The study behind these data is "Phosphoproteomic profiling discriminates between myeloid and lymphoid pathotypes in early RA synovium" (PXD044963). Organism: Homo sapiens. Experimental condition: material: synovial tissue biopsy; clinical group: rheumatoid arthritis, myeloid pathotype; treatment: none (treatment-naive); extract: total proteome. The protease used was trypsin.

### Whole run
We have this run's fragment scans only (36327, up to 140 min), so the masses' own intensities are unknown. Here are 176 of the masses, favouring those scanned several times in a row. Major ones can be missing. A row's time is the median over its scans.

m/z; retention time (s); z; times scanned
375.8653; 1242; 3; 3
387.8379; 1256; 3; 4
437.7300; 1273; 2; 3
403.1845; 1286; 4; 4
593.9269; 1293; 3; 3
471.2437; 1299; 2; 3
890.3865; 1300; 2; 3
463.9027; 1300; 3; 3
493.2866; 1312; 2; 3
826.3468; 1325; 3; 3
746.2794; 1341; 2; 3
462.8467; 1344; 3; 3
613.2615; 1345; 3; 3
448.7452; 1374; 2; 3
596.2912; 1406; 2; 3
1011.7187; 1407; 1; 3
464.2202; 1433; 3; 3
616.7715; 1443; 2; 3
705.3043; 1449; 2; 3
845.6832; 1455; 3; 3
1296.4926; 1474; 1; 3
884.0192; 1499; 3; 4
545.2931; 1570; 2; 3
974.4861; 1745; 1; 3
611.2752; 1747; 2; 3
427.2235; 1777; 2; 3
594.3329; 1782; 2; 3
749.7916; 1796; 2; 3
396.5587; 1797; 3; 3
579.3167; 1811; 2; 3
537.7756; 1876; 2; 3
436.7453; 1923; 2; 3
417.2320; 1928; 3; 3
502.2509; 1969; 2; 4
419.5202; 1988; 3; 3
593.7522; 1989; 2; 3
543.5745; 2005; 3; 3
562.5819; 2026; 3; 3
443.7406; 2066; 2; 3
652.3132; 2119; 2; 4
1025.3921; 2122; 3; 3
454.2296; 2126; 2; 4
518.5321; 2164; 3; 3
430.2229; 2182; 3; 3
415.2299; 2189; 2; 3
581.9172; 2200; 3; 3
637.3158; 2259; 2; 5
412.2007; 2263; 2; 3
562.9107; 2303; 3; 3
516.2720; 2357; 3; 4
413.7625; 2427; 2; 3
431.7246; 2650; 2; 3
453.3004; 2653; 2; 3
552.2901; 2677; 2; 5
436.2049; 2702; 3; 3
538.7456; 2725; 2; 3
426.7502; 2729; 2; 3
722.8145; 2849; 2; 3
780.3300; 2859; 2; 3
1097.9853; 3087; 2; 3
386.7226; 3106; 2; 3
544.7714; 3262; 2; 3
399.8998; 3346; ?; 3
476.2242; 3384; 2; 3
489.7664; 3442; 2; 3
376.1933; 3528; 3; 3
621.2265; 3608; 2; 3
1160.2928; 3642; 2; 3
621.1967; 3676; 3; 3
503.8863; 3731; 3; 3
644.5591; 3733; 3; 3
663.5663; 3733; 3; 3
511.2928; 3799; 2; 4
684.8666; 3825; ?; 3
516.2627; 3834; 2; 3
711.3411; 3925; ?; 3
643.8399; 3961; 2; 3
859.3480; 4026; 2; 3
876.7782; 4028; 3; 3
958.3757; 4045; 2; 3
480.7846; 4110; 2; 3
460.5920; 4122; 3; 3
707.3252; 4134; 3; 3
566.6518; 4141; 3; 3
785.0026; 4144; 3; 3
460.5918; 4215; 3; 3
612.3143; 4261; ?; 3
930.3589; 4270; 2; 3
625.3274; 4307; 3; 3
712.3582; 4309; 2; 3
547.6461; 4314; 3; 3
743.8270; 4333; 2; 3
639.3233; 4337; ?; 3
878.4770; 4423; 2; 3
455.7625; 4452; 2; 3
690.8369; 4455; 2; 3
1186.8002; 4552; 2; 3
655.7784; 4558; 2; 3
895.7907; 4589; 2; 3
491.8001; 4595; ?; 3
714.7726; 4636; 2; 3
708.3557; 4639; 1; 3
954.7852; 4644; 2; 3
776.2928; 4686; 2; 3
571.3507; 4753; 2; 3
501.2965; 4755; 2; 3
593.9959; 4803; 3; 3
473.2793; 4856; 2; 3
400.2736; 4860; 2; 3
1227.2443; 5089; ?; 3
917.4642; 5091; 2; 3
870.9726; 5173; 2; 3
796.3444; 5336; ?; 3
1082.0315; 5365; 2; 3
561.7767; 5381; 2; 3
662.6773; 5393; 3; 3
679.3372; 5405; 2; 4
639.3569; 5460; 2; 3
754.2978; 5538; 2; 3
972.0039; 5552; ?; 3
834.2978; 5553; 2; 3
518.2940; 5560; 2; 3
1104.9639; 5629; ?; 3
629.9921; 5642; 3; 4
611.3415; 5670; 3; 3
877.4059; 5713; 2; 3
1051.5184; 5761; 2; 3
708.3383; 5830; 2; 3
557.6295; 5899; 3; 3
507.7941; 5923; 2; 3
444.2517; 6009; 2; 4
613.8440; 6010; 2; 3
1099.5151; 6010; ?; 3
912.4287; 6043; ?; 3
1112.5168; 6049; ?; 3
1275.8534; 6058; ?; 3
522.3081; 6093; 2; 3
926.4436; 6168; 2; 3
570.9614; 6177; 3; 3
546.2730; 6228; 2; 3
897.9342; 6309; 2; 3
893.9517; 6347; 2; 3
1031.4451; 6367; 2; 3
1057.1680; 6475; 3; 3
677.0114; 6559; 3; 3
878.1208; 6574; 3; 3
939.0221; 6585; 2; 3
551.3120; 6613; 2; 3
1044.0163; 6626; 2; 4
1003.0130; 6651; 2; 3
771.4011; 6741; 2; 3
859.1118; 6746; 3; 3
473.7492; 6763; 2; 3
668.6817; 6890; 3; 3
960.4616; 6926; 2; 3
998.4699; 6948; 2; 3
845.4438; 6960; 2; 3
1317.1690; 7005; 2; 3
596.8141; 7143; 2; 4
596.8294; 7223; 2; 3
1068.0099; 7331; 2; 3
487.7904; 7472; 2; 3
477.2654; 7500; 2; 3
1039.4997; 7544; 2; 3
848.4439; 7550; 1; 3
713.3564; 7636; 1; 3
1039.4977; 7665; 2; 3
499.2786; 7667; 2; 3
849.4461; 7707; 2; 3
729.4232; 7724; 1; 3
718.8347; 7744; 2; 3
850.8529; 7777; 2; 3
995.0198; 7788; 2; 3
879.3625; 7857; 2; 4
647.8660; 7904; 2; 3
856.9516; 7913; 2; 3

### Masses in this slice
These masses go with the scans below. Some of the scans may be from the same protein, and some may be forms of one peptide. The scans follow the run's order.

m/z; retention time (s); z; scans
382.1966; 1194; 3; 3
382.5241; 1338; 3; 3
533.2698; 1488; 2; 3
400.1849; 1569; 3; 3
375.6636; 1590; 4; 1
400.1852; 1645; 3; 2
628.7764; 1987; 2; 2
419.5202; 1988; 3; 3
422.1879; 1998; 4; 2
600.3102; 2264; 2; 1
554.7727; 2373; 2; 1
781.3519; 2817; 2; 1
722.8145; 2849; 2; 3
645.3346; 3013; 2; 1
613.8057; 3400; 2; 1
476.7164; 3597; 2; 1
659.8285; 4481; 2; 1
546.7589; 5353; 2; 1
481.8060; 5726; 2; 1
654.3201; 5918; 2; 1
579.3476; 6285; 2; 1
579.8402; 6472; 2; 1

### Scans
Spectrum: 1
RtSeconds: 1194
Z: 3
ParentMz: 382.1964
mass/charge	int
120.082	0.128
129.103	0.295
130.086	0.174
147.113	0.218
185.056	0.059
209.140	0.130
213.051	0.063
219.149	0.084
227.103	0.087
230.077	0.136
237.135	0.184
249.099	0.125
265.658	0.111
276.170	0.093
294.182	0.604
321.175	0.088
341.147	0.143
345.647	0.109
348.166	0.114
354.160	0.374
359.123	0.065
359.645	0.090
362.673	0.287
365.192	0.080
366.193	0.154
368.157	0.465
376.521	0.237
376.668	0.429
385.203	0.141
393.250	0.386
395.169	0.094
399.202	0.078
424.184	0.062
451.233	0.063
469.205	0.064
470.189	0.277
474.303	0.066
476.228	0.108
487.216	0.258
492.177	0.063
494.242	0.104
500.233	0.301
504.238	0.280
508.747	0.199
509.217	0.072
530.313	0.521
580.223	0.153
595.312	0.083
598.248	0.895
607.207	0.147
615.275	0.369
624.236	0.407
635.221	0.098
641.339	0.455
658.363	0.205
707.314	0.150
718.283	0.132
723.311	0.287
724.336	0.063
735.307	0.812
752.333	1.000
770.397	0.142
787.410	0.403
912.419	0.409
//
Fragment matches:
m/z 752.333: b_6
m/z 598.248: b_5-NH3
m/z 735.307: b_6-NH3
m/z 294.182: y_2
m/z 530.313: y_4
m/z 368.157: b_6-NH3++
m/z 641.339: y_5-NH3
m/z 376.668: b_6++
m/z 787.410: y_6
m/z 393.250: y_3
m/z 615.275: b_5
m/z 500.233: y_8-NH3++
m/z 129.103: y_1-H2O
m/z 470.189: b_4-NH3
m/z 487.216: b_4
m/z 376.521: p-NH3+++
m/z 147.113: y_1
m/z 658.363: y_5
m/z 508.747: y_8++
m/z 237.135: int(HV)
m/z 130.086: y_1-NH3
m/z 341.147: b_3-NH3
m/z 385.203: y_6-H2O++
m/z 230.077: int(DN)
m/z 209.140: int(HV-CO)
m/z 120.082: imm F
m/z 265.658: y_4++
m/z 395.169: int(EQH)
m/z 276.170: y_2-H2O
m/z 321.175: y_5-NH3++
m/z 227.103: b_2-NH3
m/z 365.192: int(QHV)
m/z 359.123: int(DNE)
m/z 469.205: b_4-H2O
m/z 724.336: a_6
m/z 451.233: y_7++
Possible identities:
* KDNEQHVFK | very strong
From: Complement factor B (CFB, P00751)

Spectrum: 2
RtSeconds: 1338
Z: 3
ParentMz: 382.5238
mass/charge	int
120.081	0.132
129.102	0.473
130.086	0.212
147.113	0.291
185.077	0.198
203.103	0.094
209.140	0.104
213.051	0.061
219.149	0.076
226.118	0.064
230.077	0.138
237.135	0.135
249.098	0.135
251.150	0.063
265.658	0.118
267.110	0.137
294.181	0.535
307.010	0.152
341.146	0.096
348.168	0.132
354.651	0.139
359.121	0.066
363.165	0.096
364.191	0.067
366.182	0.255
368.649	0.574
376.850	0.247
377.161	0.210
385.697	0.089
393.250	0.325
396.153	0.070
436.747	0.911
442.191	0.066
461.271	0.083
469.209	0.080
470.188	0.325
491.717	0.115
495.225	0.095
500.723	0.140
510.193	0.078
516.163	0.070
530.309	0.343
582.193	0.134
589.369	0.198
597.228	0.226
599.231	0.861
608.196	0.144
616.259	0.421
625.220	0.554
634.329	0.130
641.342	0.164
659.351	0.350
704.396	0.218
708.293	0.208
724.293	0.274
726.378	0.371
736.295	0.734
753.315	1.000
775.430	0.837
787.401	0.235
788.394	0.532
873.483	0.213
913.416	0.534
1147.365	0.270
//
Against scan 1, this peptide measures about 0.98 Da heavier. Recurring here: that scan's y_1, y_2, y_3, y_4 and y_4++. Shifted by that mass, divided by the ion's charge: that scan's b_5 to 616.259, b_6 to 753.315, b_6++ to 377.161, y_5 to 659.351, y_6 to 788.394.
Fragment matches:
m/z 753.315: b_6
m/z 599.231: b_5-NH3
m/z 736.295: b_6-NH3
m/z 368.649: b_6-NH3++
m/z 294.181: y_2
m/z 788.394: y_6
m/z 129.102: y_1-H2O
m/z 616.259: b_5
m/z 659.351: y_5
m/z 530.309: y_4
m/z 393.250: y_3
m/z 470.188: b_4-NH3
m/z 147.113: y_1
m/z 376.850: p-NH3+++
m/z 130.086: y_1-NH3
m/z 377.161: b_6++
m/z 500.723: y_8-NH3++
m/z 230.077: int(DN)
m/z 267.110: int(Q(deam)H)
m/z 237.135: int(HV)
m/z 120.081: imm F
m/z 265.658: y_4++
m/z 491.717: b_8-NH3++
m/z 209.140: int(HV-CO)
m/z 341.146: b_3-NH3
m/z 385.697: y_6-H2O++
m/z 469.209: b_4-H2O
m/z 510.193: int(NEQ(deam)H)
m/z 396.153: int(EQ(deam)H)
m/z 359.121: int(DNE)
m/z 226.118: b_2-H2O
Possible identities:
* KDNEQ(deam)HVFK | very strong
From: Complement factor B (CFB, P00751)

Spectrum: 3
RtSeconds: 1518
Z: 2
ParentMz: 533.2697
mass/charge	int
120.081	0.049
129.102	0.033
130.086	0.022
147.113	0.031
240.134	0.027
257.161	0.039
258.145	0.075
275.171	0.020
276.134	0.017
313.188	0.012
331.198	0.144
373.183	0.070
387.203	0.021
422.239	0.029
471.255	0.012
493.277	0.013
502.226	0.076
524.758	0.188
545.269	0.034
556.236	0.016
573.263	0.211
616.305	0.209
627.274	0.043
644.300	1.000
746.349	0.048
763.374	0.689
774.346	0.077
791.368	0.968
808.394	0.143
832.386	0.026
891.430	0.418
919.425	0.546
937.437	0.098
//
Fragment matches:
m/z 644.300: b_6
m/z 791.368: b_7
m/z 763.374: a_7
m/z 919.425: b_8
m/z 891.430: a_8
m/z 573.263: b_5
m/z 616.305: a_6
m/z 524.758: p-NH3++
m/z 774.346: b_7-NH3
m/z 502.226: b_4
m/z 258.145: y_2-NH3
m/z 373.183: b_3
m/z 120.081: imm F
m/z 627.274: b_6-NH3
m/z 257.161: y_2-H2O
m/z 545.269: a_5
m/z 129.102: y_1-H2O
m/z 147.113: y_1
m/z 422.239: y_3
m/z 130.086: y_1-NH3
m/z 275.171: y_2
m/z 276.134: int(FQ)
m/z 556.236: b_5-NH3
m/z 493.277: y_4
Possible identities:
* RTDEAAFQK | very strong
From: Protein S100-A4 (S100A4, P26447)

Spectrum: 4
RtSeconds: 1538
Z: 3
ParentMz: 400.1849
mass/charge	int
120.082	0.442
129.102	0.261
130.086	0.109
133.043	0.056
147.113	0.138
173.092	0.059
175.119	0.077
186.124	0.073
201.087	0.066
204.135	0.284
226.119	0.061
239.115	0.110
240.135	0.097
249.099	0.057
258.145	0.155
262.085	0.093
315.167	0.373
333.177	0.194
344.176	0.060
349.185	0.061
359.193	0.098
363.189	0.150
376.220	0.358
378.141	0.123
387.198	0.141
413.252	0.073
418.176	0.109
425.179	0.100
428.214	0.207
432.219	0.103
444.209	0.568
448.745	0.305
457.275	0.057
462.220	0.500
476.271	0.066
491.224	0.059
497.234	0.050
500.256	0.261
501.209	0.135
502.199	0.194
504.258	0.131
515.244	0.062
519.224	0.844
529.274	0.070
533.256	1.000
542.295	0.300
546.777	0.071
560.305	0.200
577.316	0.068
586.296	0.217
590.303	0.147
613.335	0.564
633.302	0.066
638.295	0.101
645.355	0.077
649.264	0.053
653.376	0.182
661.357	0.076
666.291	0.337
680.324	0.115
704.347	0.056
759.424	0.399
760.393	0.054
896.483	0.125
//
Fragment matches:
m/z 533.256: y_5
m/z 519.224: b_4
m/z 444.209: y_4-H2O
m/z 462.220: y_4
m/z 120.082: imm F
m/z 315.167: y_3-H2O
m/z 666.291: b_5
m/z 204.135: y_2
m/z 129.102: y_1-H2O
m/z 333.177: y_3
m/z 502.199: b_4-NH3
m/z 258.145: b_2
m/z 147.113: y_1
m/z 501.209: b_4-H2O
m/z 680.324: y_6
m/z 130.086: y_1-NH3
m/z 638.295: a_5
m/z 425.179: b_7-NH3++
m/z 359.193: b_3
m/z 240.135: b_2-H2O
m/z 262.085: int(TC(cam))
m/z 186.124: y_2-H2O
m/z 201.087: int(AE)
m/z 515.244: y_5-H2O
m/z 173.092: int(AE-CO)
m/z 133.043: imm C(cam)
m/z 649.264: b_5-NH3
Possible identities:
* KETC(cam)FAEEGK | very strong
From: Albumin (ALB, P02768)

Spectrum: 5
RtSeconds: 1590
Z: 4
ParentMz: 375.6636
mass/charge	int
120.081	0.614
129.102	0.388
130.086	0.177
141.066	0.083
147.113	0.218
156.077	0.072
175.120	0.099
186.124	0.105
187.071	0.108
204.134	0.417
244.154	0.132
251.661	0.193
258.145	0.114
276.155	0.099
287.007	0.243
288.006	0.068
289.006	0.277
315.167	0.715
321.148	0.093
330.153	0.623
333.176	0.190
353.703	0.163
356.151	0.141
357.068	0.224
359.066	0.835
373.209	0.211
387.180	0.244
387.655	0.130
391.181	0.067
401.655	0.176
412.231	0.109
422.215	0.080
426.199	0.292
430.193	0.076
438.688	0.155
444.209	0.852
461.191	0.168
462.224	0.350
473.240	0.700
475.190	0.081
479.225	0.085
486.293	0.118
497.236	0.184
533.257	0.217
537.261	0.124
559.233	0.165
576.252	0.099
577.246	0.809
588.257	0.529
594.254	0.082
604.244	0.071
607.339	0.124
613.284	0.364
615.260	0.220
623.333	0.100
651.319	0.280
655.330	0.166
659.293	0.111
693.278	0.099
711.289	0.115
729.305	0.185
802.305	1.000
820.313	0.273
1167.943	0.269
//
Against scan 4, the neutral mass is about 301.09 Da heavier. Shared peaks include scan 4's y_1, y_2, y_3, y_4 and y_5. Moved by the same mass: scan 4's b_2 to 559.233 (b_5 here), b_4 to 820.313 (b_7 here).
Fragment matches:
m/z 802.305: b_7-H2O
m/z 444.209: y_4-H2O
m/z 315.167: y_3-H2O
m/z 120.081: imm F
m/z 204.134: y_2
m/z 129.102: y_1-H2O
m/z 462.224: y_4
m/z 820.313: b_7
m/z 147.113: y_1
m/z 533.257: y_5
m/z 333.176: y_3
m/z 130.086: y_1-NH3
m/z 401.655: b_7-H2O++
m/z 559.233: b_5
m/z 187.071: b_2
m/z 186.124: y_2-H2O
m/z 475.190: b_8-H2O++
m/z 430.193: b_4
Possible identities:
* ADDKETC(cam)FAEEGK | very strong
From: Albumin (ALB, P02768)

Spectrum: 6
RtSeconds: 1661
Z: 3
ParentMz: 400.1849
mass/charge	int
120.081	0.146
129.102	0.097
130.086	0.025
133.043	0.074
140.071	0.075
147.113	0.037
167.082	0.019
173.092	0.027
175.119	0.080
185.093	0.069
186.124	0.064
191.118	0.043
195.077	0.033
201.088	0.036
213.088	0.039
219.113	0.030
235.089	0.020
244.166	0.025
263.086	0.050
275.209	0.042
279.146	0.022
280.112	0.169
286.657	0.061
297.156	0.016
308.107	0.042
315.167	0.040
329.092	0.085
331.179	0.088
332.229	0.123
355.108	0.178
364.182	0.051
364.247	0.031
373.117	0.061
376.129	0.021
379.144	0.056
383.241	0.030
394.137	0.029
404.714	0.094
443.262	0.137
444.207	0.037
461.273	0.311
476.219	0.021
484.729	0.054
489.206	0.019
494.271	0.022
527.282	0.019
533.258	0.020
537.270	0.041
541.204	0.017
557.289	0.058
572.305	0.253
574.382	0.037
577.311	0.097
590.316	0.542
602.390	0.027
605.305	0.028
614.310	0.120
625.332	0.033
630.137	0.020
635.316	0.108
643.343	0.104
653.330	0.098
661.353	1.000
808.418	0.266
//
Fragment matches:
m/z 661.353: y_6
m/z 590.316: y_5
m/z 461.273: y_4
m/z 808.418: y_7
m/z 572.305: y_5-H2O
m/z 280.112: int(C(cam)F-CO)
m/z 120.081: imm F
m/z 443.262: y_4-H2O
m/z 332.229: y_3
m/z 643.343: y_6-H2O
m/z 129.102: y_1-H2O
m/z 404.714: y_7++
m/z 331.179: y_6++
m/z 133.043: imm C(cam)
m/z 186.124: int(GK)
m/z 286.657: y_5-H2O++
m/z 373.117: b_3-H2O
m/z 379.144: int(C(cam)FA)
m/z 484.729: y_8++
m/z 191.118: int(FA-CO)
m/z 308.107: int(C(cam)F)
m/z 275.209: y_2
m/z 315.167: int(EGK)
m/z 213.088: b_2-H2O
m/z 444.207: int(EEGK)
m/z 147.113: y_1
m/z 201.088: int(AE)
m/z 219.113: int(FA)
m/z 173.092: int(AE-CO)
m/z 130.086: y_1-NH3
m/z 476.219: y_8-NH3++
m/z 297.156: int(EGK-H2O)
Possible identities:
* ETC(cam)FAEEGKK | very strong
From: Albumin (ALB, P02768)

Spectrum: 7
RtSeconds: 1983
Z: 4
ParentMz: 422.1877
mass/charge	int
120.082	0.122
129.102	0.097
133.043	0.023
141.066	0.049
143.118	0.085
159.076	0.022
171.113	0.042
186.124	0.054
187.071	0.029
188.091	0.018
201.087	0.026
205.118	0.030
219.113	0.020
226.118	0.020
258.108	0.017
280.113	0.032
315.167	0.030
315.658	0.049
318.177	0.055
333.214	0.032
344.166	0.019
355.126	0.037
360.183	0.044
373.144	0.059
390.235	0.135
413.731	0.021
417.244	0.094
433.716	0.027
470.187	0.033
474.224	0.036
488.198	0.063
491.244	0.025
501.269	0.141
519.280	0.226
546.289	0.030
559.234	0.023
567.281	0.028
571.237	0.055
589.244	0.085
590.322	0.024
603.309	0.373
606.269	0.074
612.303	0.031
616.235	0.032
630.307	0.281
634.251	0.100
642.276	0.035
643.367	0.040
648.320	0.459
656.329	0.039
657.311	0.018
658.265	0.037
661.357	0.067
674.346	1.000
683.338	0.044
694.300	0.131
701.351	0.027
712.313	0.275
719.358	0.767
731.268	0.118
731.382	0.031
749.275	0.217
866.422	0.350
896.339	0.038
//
Fragment matches:
m/z 719.358: y_6
m/z 648.320: y_5
m/z 866.422: y_7
m/z 630.307: y_5-H2O
m/z 519.280: y_4
m/z 501.269: y_4-H2O
m/z 390.235: y_3
m/z 120.082: imm F
m/z 129.102: y_1-H2O
m/z 488.198: int(DDKE)
m/z 315.658: y_5-H2O++
m/z 360.183: y_6++
m/z 642.276: b_6-H2O
m/z 333.214: y_2
m/z 187.071: b_2
m/z 433.716: y_7++
m/z 701.351: y_6-H2O
m/z 201.087: int(AE)
m/z 559.234: b_5
m/z 133.043: imm C(cam)
m/z 159.076: a_2
m/z 219.113: int(FA)
Possible identities:
* ADDKETC(cam)FAEEGK(cm)K | weak
* ADDKETC(cam)FAEEGKK(cm) | very weak
From: Albumin (ALB, P02768), if the peptide is right

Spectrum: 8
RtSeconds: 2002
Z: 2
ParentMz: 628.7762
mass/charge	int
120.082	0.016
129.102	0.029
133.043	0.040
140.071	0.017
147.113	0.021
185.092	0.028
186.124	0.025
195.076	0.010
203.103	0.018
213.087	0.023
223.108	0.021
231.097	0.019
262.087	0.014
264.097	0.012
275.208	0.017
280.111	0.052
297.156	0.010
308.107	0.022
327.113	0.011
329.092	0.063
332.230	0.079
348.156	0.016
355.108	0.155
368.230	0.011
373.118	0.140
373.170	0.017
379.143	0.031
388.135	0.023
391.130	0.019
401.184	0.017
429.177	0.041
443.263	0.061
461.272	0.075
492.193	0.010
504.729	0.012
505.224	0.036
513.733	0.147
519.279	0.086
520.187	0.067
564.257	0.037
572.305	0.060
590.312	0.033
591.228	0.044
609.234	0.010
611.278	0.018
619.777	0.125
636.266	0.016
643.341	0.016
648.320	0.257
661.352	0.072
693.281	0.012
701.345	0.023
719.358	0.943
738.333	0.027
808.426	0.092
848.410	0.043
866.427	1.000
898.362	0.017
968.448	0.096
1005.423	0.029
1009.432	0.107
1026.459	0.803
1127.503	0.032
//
Fragment matches: none
Possible identities: no peptide assigned

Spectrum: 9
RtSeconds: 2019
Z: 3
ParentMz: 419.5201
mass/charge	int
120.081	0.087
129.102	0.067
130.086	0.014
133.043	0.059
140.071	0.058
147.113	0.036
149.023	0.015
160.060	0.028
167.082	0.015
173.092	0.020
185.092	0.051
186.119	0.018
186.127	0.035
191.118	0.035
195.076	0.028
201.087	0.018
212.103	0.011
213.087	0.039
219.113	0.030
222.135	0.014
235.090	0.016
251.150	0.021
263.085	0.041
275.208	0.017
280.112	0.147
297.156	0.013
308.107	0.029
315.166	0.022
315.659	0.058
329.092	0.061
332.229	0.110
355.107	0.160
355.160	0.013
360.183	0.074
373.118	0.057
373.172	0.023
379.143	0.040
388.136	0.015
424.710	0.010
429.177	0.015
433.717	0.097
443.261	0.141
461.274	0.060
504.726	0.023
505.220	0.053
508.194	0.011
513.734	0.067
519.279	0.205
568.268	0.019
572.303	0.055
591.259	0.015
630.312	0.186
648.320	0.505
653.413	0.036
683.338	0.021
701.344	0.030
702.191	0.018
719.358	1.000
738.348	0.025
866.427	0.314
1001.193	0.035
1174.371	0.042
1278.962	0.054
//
Fragment matches: none
Possible identities: none found

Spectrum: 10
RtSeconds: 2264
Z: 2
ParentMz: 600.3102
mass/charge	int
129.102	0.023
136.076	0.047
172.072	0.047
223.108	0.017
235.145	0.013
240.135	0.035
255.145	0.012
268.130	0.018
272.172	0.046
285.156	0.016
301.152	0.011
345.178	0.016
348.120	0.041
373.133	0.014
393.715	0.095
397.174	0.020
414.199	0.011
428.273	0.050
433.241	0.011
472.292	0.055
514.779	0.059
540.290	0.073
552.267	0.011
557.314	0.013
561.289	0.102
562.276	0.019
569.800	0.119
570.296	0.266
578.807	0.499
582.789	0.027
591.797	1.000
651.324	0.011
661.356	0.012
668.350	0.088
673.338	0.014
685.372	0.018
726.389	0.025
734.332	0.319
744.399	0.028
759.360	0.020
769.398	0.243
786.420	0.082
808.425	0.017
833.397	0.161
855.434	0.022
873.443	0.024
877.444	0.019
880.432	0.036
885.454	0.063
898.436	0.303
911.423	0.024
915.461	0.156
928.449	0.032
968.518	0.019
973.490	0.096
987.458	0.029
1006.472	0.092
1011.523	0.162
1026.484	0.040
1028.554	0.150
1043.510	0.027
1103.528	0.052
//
Fragment matches:
m/z 591.797: p-NH3++
m/z 898.436: y_7-NH3
m/z 769.398: y_6-NH3
m/z 1011.523: y_8-NH3
m/z 915.461: y_7
m/z 1028.554: y_8
m/z 393.715: y_6++
m/z 668.350: y_5-NH3
m/z 786.420: y_6
m/z 540.290: y_4-NH3
m/z 514.779: y_8++
m/z 428.273: y_3
m/z 172.072: b_1
m/z 272.172: y_2
m/z 928.449: b_7
m/z 911.423: b_7-NH3
m/z 397.174: b_3-NH3
m/z 685.372: y_5
m/z 268.130: b_2-NH3
m/z 285.156: b_2
m/z 557.314: y_4
m/z 255.145: y_2-NH3
m/z 414.199: b_3
Possible identities:
* (carb)-QIETQERPR | moderate
From: Spectrin beta chain, erythrocytic (SPTB, P11277), if the peptide is right

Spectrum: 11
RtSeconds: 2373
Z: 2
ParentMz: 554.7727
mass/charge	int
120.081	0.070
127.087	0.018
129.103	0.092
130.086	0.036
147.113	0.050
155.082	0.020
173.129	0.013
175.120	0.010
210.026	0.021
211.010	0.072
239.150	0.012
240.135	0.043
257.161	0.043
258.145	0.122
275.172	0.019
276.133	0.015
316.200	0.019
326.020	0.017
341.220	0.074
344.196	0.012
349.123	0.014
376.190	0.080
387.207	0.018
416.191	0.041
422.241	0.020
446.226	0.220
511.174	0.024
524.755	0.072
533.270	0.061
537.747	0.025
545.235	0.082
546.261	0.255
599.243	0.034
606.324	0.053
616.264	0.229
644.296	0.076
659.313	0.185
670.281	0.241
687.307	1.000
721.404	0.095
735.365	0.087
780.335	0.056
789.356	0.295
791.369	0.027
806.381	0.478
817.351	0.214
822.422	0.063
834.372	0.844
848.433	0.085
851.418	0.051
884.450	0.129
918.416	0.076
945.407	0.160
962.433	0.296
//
Against scan 3, this peptide measures about 43.01 Da heavier. Shared peaks include scan 3's y_1, y_2 and y_3. Moved by the same mass: that scan's b_3 to 416.191, b_4 to 545.235, b_5 to 616.264, b_6 to 687.307, b_7 to 834.372.
Fragment matches:
m/z 687.307: b_6
m/z 834.372: b_7
m/z 806.381: a_7
m/z 962.433: b_8
m/z 546.261: p-NH3++
m/z 670.281: b_6-NH3
m/z 616.264: b_5
m/z 817.351: b_7-NH3
m/z 659.313: a_6
m/z 945.407: b_8-NH3
m/z 258.145: y_2-NH3
m/z 129.103: y_1-H2O
m/z 545.235: b_4
m/z 120.081: imm F
m/z 147.113: y_1
m/z 257.161: y_2-H2O
m/z 416.191: b_3
m/z 130.086: y_1-NH3
m/z 599.243: b_5-NH3
m/z 422.241: y_3
m/z 275.172: y_2
m/z 276.133: int(FQ)
Possible identities:
* (carb)-RTDEAAFQK | moderate
From: Protein S100-A4 (S100A4, P26447), if the peptide is right

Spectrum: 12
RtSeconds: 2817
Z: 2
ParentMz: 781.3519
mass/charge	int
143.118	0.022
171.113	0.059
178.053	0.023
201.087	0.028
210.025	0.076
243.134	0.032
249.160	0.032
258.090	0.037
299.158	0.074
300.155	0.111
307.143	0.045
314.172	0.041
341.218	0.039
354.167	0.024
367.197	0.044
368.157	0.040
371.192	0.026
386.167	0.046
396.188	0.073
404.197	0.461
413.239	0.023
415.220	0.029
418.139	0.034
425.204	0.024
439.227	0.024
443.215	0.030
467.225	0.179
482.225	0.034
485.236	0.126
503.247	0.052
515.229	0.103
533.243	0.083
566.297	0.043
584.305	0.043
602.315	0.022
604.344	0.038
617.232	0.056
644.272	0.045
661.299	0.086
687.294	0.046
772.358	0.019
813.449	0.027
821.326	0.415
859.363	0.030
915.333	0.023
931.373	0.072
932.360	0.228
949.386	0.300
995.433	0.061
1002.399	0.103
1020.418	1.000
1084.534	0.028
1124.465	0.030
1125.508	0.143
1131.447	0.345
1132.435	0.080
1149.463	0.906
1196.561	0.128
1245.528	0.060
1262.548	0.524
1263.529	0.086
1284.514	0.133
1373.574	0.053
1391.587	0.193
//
Fragment matches:
m/z 1020.418: y_8
m/z 1149.463: y_9
m/z 1262.548: y_10
m/z 404.197: y_3
m/z 821.326: y_6
m/z 1131.447: y_9-H2O
m/z 949.386: y_7
m/z 932.360: y_7-NH3
m/z 1391.587: y_11
m/z 300.155: b_3
m/z 515.229: y_4-H2O
m/z 661.299: y_5
m/z 533.243: y_4
m/z 1132.435: y_9-NH3
m/z 931.373: y_7-H2O
m/z 1245.528: y_10-NH3
m/z 171.113: b_2
m/z 1373.574: y_11-H2O
m/z 687.294: y_11-H2O++
m/z 307.143: y_2
m/z 644.272: y_5-NH3
m/z 314.172: int(AQ(deam)L)
m/z 258.090: int(PC(cam))
m/z 418.139: int(C(cam)QE)
m/z 243.134: int(Q(deam)L)
m/z 443.215: int(AQ(deam)LE)
m/z 201.087: int(AQ(deam))
m/z 413.239: b_4
m/z 143.118: a_2
Possible identities:
* VAQ(deam)LEAQC(cam)QEPC(cam)K | very strong
From: Fibrinogen gamma chain (FGG, P02679)

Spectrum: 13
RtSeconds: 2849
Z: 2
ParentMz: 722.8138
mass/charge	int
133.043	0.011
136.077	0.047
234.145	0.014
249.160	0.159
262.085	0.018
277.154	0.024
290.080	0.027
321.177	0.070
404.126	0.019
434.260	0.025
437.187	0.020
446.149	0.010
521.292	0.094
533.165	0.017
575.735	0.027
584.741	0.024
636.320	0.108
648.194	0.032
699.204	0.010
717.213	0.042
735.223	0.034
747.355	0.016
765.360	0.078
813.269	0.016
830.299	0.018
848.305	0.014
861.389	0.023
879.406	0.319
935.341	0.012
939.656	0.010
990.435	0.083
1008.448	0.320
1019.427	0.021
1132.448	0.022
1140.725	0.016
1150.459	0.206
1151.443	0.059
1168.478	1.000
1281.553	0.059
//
Fragment matches:
m/z 1168.478: y_10
m/z 1008.448: y_9
m/z 879.406: y_8
m/z 1150.459: y_10-H2O
m/z 249.160: a_2
m/z 636.320: y_6
m/z 521.292: y_5
m/z 990.435: y_9-H2O
m/z 765.360: y_7
m/z 321.177: y_3
m/z 1151.443: y_10-NH3
m/z 1281.553: y_11
m/z 136.077: imm Y
m/z 290.080: int(C(cam)E)
m/z 575.735: y_10-H2O++
m/z 434.260: y_4
m/z 584.741: y_10++
m/z 277.154: b_2
m/z 861.389: y_8-H2O
m/z 437.187: b_3
m/z 404.126: int(C(cam)EN)
m/z 262.085: int(C(cam)E-CO)
m/z 533.165: int(C(cam)ENQ(deam))
m/z 747.355: y_7-H2O
m/z 234.145: y_2
m/z 133.043: imm C(cam)
m/z 446.149: int(NQ(deam)DS)
Possible identities:
* YIC(cam)ENQ(deam)DSISSK | strong
* YIC(cam)EN(deam)QDSISSK | very weak
From: Albumin (ALB, P02768)

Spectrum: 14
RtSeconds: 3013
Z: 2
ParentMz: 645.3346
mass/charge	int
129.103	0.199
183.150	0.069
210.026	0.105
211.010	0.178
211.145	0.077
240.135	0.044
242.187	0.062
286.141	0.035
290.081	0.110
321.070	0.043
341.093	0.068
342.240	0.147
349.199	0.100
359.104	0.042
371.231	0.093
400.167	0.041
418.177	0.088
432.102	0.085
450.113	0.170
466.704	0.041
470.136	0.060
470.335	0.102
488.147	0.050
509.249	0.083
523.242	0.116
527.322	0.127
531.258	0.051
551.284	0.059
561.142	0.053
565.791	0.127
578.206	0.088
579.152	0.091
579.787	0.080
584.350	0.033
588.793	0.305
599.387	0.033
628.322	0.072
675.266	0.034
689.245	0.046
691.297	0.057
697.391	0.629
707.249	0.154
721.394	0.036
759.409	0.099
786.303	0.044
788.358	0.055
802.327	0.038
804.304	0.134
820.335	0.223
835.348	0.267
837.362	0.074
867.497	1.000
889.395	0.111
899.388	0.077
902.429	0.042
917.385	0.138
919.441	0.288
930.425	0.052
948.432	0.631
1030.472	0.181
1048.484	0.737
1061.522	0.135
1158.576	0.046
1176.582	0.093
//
Fragment matches:
m/z 1048.484: y_8
m/z 948.432: b_7
m/z 588.793: y_9++
m/z 919.441: y_7
m/z 820.335: b_6
m/z 1030.472: y_8-H2O
m/z 450.113: int(EC(cam)C(cam))
m/z 342.240: y_3
m/z 523.242: b_8++
m/z 470.335: y_4
m/z 759.409: y_6
m/z 371.231: b_3
m/z 1176.582: y_9
m/z 579.152: int(EC(cam)C(cam)E)
m/z 418.177: int(KEC(cam))
m/z 578.206: int(KEC(cam)C(cam))
m/z 432.102: int(EC(cam)C(cam)-H2O)
m/z 579.787: b_9++
m/z 242.187: b_2
m/z 691.297: b_5
m/z 930.425: b_7-H2O
m/z 531.258: b_4
m/z 1158.576: b_9
m/z 400.167: int(KEC(cam)-H2O)
m/z 802.327: b_6-H2O
Possible identities:
* LKEC(cam)C(cam)EKPLL | very strong
From: Albumin (ALB, P02768)

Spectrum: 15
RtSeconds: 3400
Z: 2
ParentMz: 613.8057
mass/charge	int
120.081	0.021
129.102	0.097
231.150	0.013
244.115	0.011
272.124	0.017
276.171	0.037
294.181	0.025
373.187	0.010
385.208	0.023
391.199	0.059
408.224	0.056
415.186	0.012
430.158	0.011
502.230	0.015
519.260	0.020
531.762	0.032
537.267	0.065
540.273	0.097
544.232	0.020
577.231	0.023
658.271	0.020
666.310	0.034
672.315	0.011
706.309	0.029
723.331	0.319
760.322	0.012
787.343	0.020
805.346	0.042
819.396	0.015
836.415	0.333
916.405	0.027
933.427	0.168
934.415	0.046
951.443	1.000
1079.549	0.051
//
Fragment matches:
m/z 951.443: y_8
m/z 836.415: y_7
m/z 723.331: y_6
m/z 933.427: b_8
m/z 540.273: y_9++
m/z 129.102: y_1-H2O
m/z 537.267: y_4
m/z 391.199: b_3
m/z 408.224: y_3
m/z 934.415: y_8-NH3
m/z 276.171: b_2
m/z 666.310: y_5
m/z 531.762: y_9-NH3++
m/z 706.309: y_6-NH3
m/z 916.405: b_8-NH3
m/z 294.181: y_2
m/z 120.081: imm F
m/z 519.260: y_4-H2O
m/z 819.396: b_7
m/z 415.186: int(DLGE)
m/z 430.158: int(GEEN)
m/z 373.187: b_3-H2O
Possible identities:
* FKDLGEENFK | very strong
From: Albumin (ALB, P02768)

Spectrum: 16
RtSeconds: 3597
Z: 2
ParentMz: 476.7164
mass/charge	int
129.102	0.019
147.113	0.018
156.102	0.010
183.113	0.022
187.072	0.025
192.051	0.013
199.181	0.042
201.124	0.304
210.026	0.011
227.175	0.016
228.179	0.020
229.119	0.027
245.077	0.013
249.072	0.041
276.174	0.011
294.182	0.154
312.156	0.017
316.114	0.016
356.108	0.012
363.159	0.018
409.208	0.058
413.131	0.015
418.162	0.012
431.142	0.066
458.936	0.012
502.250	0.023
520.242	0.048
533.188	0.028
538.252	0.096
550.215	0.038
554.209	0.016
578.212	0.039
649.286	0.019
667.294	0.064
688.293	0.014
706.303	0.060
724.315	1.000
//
Fragment matches:
m/z 724.315: y_6
m/z 201.124: a_2
m/z 294.182: y_2
m/z 538.252: y_4
m/z 431.142: int(GEEN(deam))
m/z 667.294: y_5
m/z 706.303: y_6-H2O
m/z 409.208: y_3
m/z 520.242: y_4-H2O
m/z 229.119: b_2
m/z 187.072: int(GE)
m/z 129.102: y_1-H2O
m/z 649.286: y_5-H2O
m/z 147.113: y_1
m/z 316.114: int(GEE)
m/z 245.077: int(EN(deam))
Possible identities:
* DLGEEN(deam)FK | very strong
From: Albumin (ALB, P02768)

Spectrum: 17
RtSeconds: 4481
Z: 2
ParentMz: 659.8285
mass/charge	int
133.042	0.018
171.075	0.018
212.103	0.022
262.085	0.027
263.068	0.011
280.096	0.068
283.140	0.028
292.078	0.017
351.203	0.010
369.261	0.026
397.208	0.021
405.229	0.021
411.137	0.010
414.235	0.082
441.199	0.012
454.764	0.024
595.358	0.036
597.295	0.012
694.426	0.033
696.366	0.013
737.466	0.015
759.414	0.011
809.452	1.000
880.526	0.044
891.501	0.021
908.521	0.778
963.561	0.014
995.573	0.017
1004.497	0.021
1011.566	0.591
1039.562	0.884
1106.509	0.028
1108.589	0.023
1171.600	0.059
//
Fragment matches:
m/z 809.452: b_7
m/z 1039.562: b_9
m/z 908.521: b_8
m/z 1011.566: a_9
m/z 280.096: y_2
m/z 880.526: a_8
m/z 595.358: b_5
m/z 694.426: b_6
m/z 262.085: y_2-H2O
m/z 369.261: b_3
m/z 454.764: b_8++
m/z 405.229: b_7++
m/z 891.501: b_8-NH3
m/z 133.042: imm C(cam)
m/z 292.078: int(MC(cam))
m/z 441.199: int(PEVD)
m/z 411.137: y_3
Possible identities:
* LVRPEVDVMC(cam)T | very strong
From: Albumin (ALB, P02768)

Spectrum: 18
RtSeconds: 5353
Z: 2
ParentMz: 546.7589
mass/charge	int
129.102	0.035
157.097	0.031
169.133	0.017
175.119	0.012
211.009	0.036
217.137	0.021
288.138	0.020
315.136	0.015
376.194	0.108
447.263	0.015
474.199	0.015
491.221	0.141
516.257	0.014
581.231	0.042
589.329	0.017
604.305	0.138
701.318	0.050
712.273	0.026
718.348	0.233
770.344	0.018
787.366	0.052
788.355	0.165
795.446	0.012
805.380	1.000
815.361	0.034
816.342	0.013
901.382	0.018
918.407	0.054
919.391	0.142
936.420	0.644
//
Fragment matches:
m/z 805.380: y_7
m/z 936.420: y_8
m/z 718.348: y_6
m/z 788.355: y_7-NH3
m/z 919.391: y_8-NH3
m/z 491.221: y_4
m/z 604.305: y_5
m/z 376.194: y_3
m/z 918.407: b_8
m/z 787.366: y_7-H2O
m/z 701.318: y_6-NH3
m/z 129.102: a_1
m/z 157.097: b_1
m/z 288.138: b_2
m/z 474.199: y_4-NH3
m/z 175.119: y_1
Possible identities:
* (carb)-LMSNLDSNR | strong
From: Protein S100-A4 (S100A4, P26447)

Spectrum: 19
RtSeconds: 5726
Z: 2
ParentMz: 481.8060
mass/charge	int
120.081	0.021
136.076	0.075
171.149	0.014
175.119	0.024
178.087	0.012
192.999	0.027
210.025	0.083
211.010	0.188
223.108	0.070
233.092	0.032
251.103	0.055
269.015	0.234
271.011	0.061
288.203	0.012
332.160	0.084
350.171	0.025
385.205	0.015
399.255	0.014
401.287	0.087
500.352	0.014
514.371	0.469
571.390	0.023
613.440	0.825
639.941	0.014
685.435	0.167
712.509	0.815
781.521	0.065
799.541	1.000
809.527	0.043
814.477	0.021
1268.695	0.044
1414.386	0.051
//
Fragment matches:
m/z 799.541: y_7
m/z 613.440: y_5
m/z 712.509: y_6
m/z 514.371: y_4
m/z 401.287: y_3
m/z 332.160: b_3-H2O
m/z 136.076: imm Y
m/z 223.108: a_2
m/z 251.103: b_2
m/z 233.092: b_2-H2O
m/z 350.171: b_3
m/z 175.119: y_1
m/z 288.203: y_2
Possible identities:
* YSVVLLLR | very strong
From: Albumin (ALB, P02768)

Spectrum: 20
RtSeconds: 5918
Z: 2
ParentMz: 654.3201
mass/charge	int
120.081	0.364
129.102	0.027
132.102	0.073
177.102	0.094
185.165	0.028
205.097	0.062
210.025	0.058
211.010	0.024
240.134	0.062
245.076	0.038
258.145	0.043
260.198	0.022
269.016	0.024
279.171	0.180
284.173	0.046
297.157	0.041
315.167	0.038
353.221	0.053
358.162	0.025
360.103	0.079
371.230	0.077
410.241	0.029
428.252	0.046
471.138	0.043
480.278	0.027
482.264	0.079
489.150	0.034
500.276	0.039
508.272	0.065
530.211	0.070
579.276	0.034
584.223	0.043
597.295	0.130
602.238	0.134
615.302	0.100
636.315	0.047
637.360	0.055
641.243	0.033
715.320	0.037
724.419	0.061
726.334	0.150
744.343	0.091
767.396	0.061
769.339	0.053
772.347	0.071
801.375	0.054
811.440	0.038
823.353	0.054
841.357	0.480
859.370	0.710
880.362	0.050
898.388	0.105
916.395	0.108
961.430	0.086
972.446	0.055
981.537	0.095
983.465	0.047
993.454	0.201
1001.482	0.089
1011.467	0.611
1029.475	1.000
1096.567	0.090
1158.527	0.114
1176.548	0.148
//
Fragment matches:
m/z 1029.475: b_9
m/z 859.370: b_7
m/z 1011.467: b_9-H2O
m/z 841.357: b_7-H2O
m/z 120.081: imm F
m/z 279.171: y_2
m/z 726.334: b_6-H2O
m/z 1176.548: b_10
m/z 597.295: b_5-H2O
m/z 1158.527: b_10-H2O
m/z 615.302: b_5
m/z 177.102: int(GF-CO)
m/z 744.343: b_6
m/z 1001.482: a_9
m/z 360.103: int(DED)
m/z 482.264: b_4-H2O
m/z 371.230: b_3
m/z 132.102: y_1
m/z 240.134: b_2-H2O
m/z 205.097: int(GF)
m/z 972.446: b_8
m/z 353.221: b_3-H2O
m/z 258.145: b_2
m/z 500.276: b_4
m/z 245.076: int(Q(deam)D)
m/z 489.150: int(Q(deam)DED)
m/z 358.162: int(LQ(deam)D)
Possible identities:
* EKLQ(deam)DEDLGFL | very strong
From: Complement factor B (CFB, P00751)

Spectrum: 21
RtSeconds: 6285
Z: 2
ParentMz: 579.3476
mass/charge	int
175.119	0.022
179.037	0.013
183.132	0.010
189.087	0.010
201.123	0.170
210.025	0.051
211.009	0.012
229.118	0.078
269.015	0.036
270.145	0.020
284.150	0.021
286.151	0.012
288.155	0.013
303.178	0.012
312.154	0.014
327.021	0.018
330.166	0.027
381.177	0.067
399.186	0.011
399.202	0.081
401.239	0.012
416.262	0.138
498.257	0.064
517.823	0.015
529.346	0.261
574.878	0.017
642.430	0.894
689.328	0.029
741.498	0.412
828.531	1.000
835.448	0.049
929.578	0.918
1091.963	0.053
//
Fragment matches:
m/z 828.531: y_7
m/z 929.578: y_8
m/z 642.430: y_5
m/z 741.498: y_6
m/z 529.346: y_4
m/z 201.123: a_2
m/z 416.262: y_3
m/z 229.118: b_2
m/z 498.257: b_5-H2O
m/z 330.166: b_3
m/z 175.119: y_1
m/z 270.145: int(TSV-H2O)
m/z 312.154: b_3-H2O
m/z 288.155: int(TSV)
m/z 286.151: y_2-NH3
m/z 401.239: int(LTSV)
m/z 303.178: y_2
m/z 399.186: b_4-H2O
m/z 189.087: int(TS)
Possible identities:
* DLTSVLILQR | very strong
From: Spectrin beta chain, erythrocytic (SPTB, P11277)

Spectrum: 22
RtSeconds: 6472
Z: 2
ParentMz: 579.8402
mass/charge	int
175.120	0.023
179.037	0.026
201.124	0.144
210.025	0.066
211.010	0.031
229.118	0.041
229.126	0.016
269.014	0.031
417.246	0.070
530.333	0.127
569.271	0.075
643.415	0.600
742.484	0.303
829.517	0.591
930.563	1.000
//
Against scan 21, the neutral mass is about 0.99 Da heavier. Recurring here: scan 21's b_2 and y_1. Moved by the same mass: scan 21's y_3 to 417.246, y_4 to 530.333, y_5 to 643.415, y_6 to 742.484, y_7 to 829.517.
Fragment matches:
m/z 930.563: y_8
m/z 643.415: y_5
m/z 829.517: y_7
m/z 742.484: y_6
m/z 201.124: a_2
m/z 530.333: y_4
m/z 417.246: y_3
m/z 229.118: b_2
m/z 175.120: y_1
Possible identities:
* DLTSVLILQ(deam)R | very strong
From: Spectrin beta chain, erythrocytic (SPTB, P11277)

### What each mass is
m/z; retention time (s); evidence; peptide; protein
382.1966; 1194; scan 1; KDNEQHVFK; CFB
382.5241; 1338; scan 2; KDNEQ(deam)HVFK; CFB
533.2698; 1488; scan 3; RTDEAAFQK; S100A4
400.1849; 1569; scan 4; KETC(cam)FAEEGK; ALB
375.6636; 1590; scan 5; ADDKETC(cam)FAEEGK; ALB
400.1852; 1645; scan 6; ETC(cam)FAEEGKK; ALB
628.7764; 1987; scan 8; unknown; -
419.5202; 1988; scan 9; unknown; -
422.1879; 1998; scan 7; ADDKETC(cam)FAEEGK(cm)K (only a guess); ALB, if the peptide is right
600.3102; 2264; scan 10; (carb)-QIETQERPR (uncertain); SPTB, if the peptide is right
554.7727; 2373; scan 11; (carb)-RTDEAAFQK (uncertain); S100A4, if the peptide is right
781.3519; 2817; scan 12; VAQ(deam)LEAQC(cam)QEPC(cam)K; FGG
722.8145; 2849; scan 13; YIC(cam)ENQ(deam)DSISSK (site uncertain); ALB
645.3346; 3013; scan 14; LKEC(cam)C(cam)EKPLL; ALB
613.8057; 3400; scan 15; FKDLGEENFK; ALB
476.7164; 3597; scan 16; DLGEEN(deam)FK; ALB
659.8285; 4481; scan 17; LVRPEVDVMC(cam)T; ALB
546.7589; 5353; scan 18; (carb)-LMSNLDSNR; S100A4
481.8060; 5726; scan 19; YSVVLLLR; ALB
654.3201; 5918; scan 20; EKLQ(deam)DEDLGFL; CFB
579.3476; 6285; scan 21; DLTSVLILQR; SPTB
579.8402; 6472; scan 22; DLTSVLILQ(deam)R; SPTB

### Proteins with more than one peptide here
- Scans 1, 2 and 20: 2 peptides of Complement factor B (CFB, P00751). These scans cover residues 446-454 and 754-764 of its 764 residues.
- Scans 3 and 18: 2 peptides of Protein S100-A4 (S100A4, P26447). These scans cover residues 49-66 of its 101 residues. Scan 11 may belong here too.
- Scans 4, 5, 6, 13, 14, 15, 16, 17 and 19: 9 peptides of Albumin (ALB, P02768). These scans cover residues 35-44, 139-149, 287-308, 365-372 and 585-598 of its 609 residues. Scan 7 may belong here too.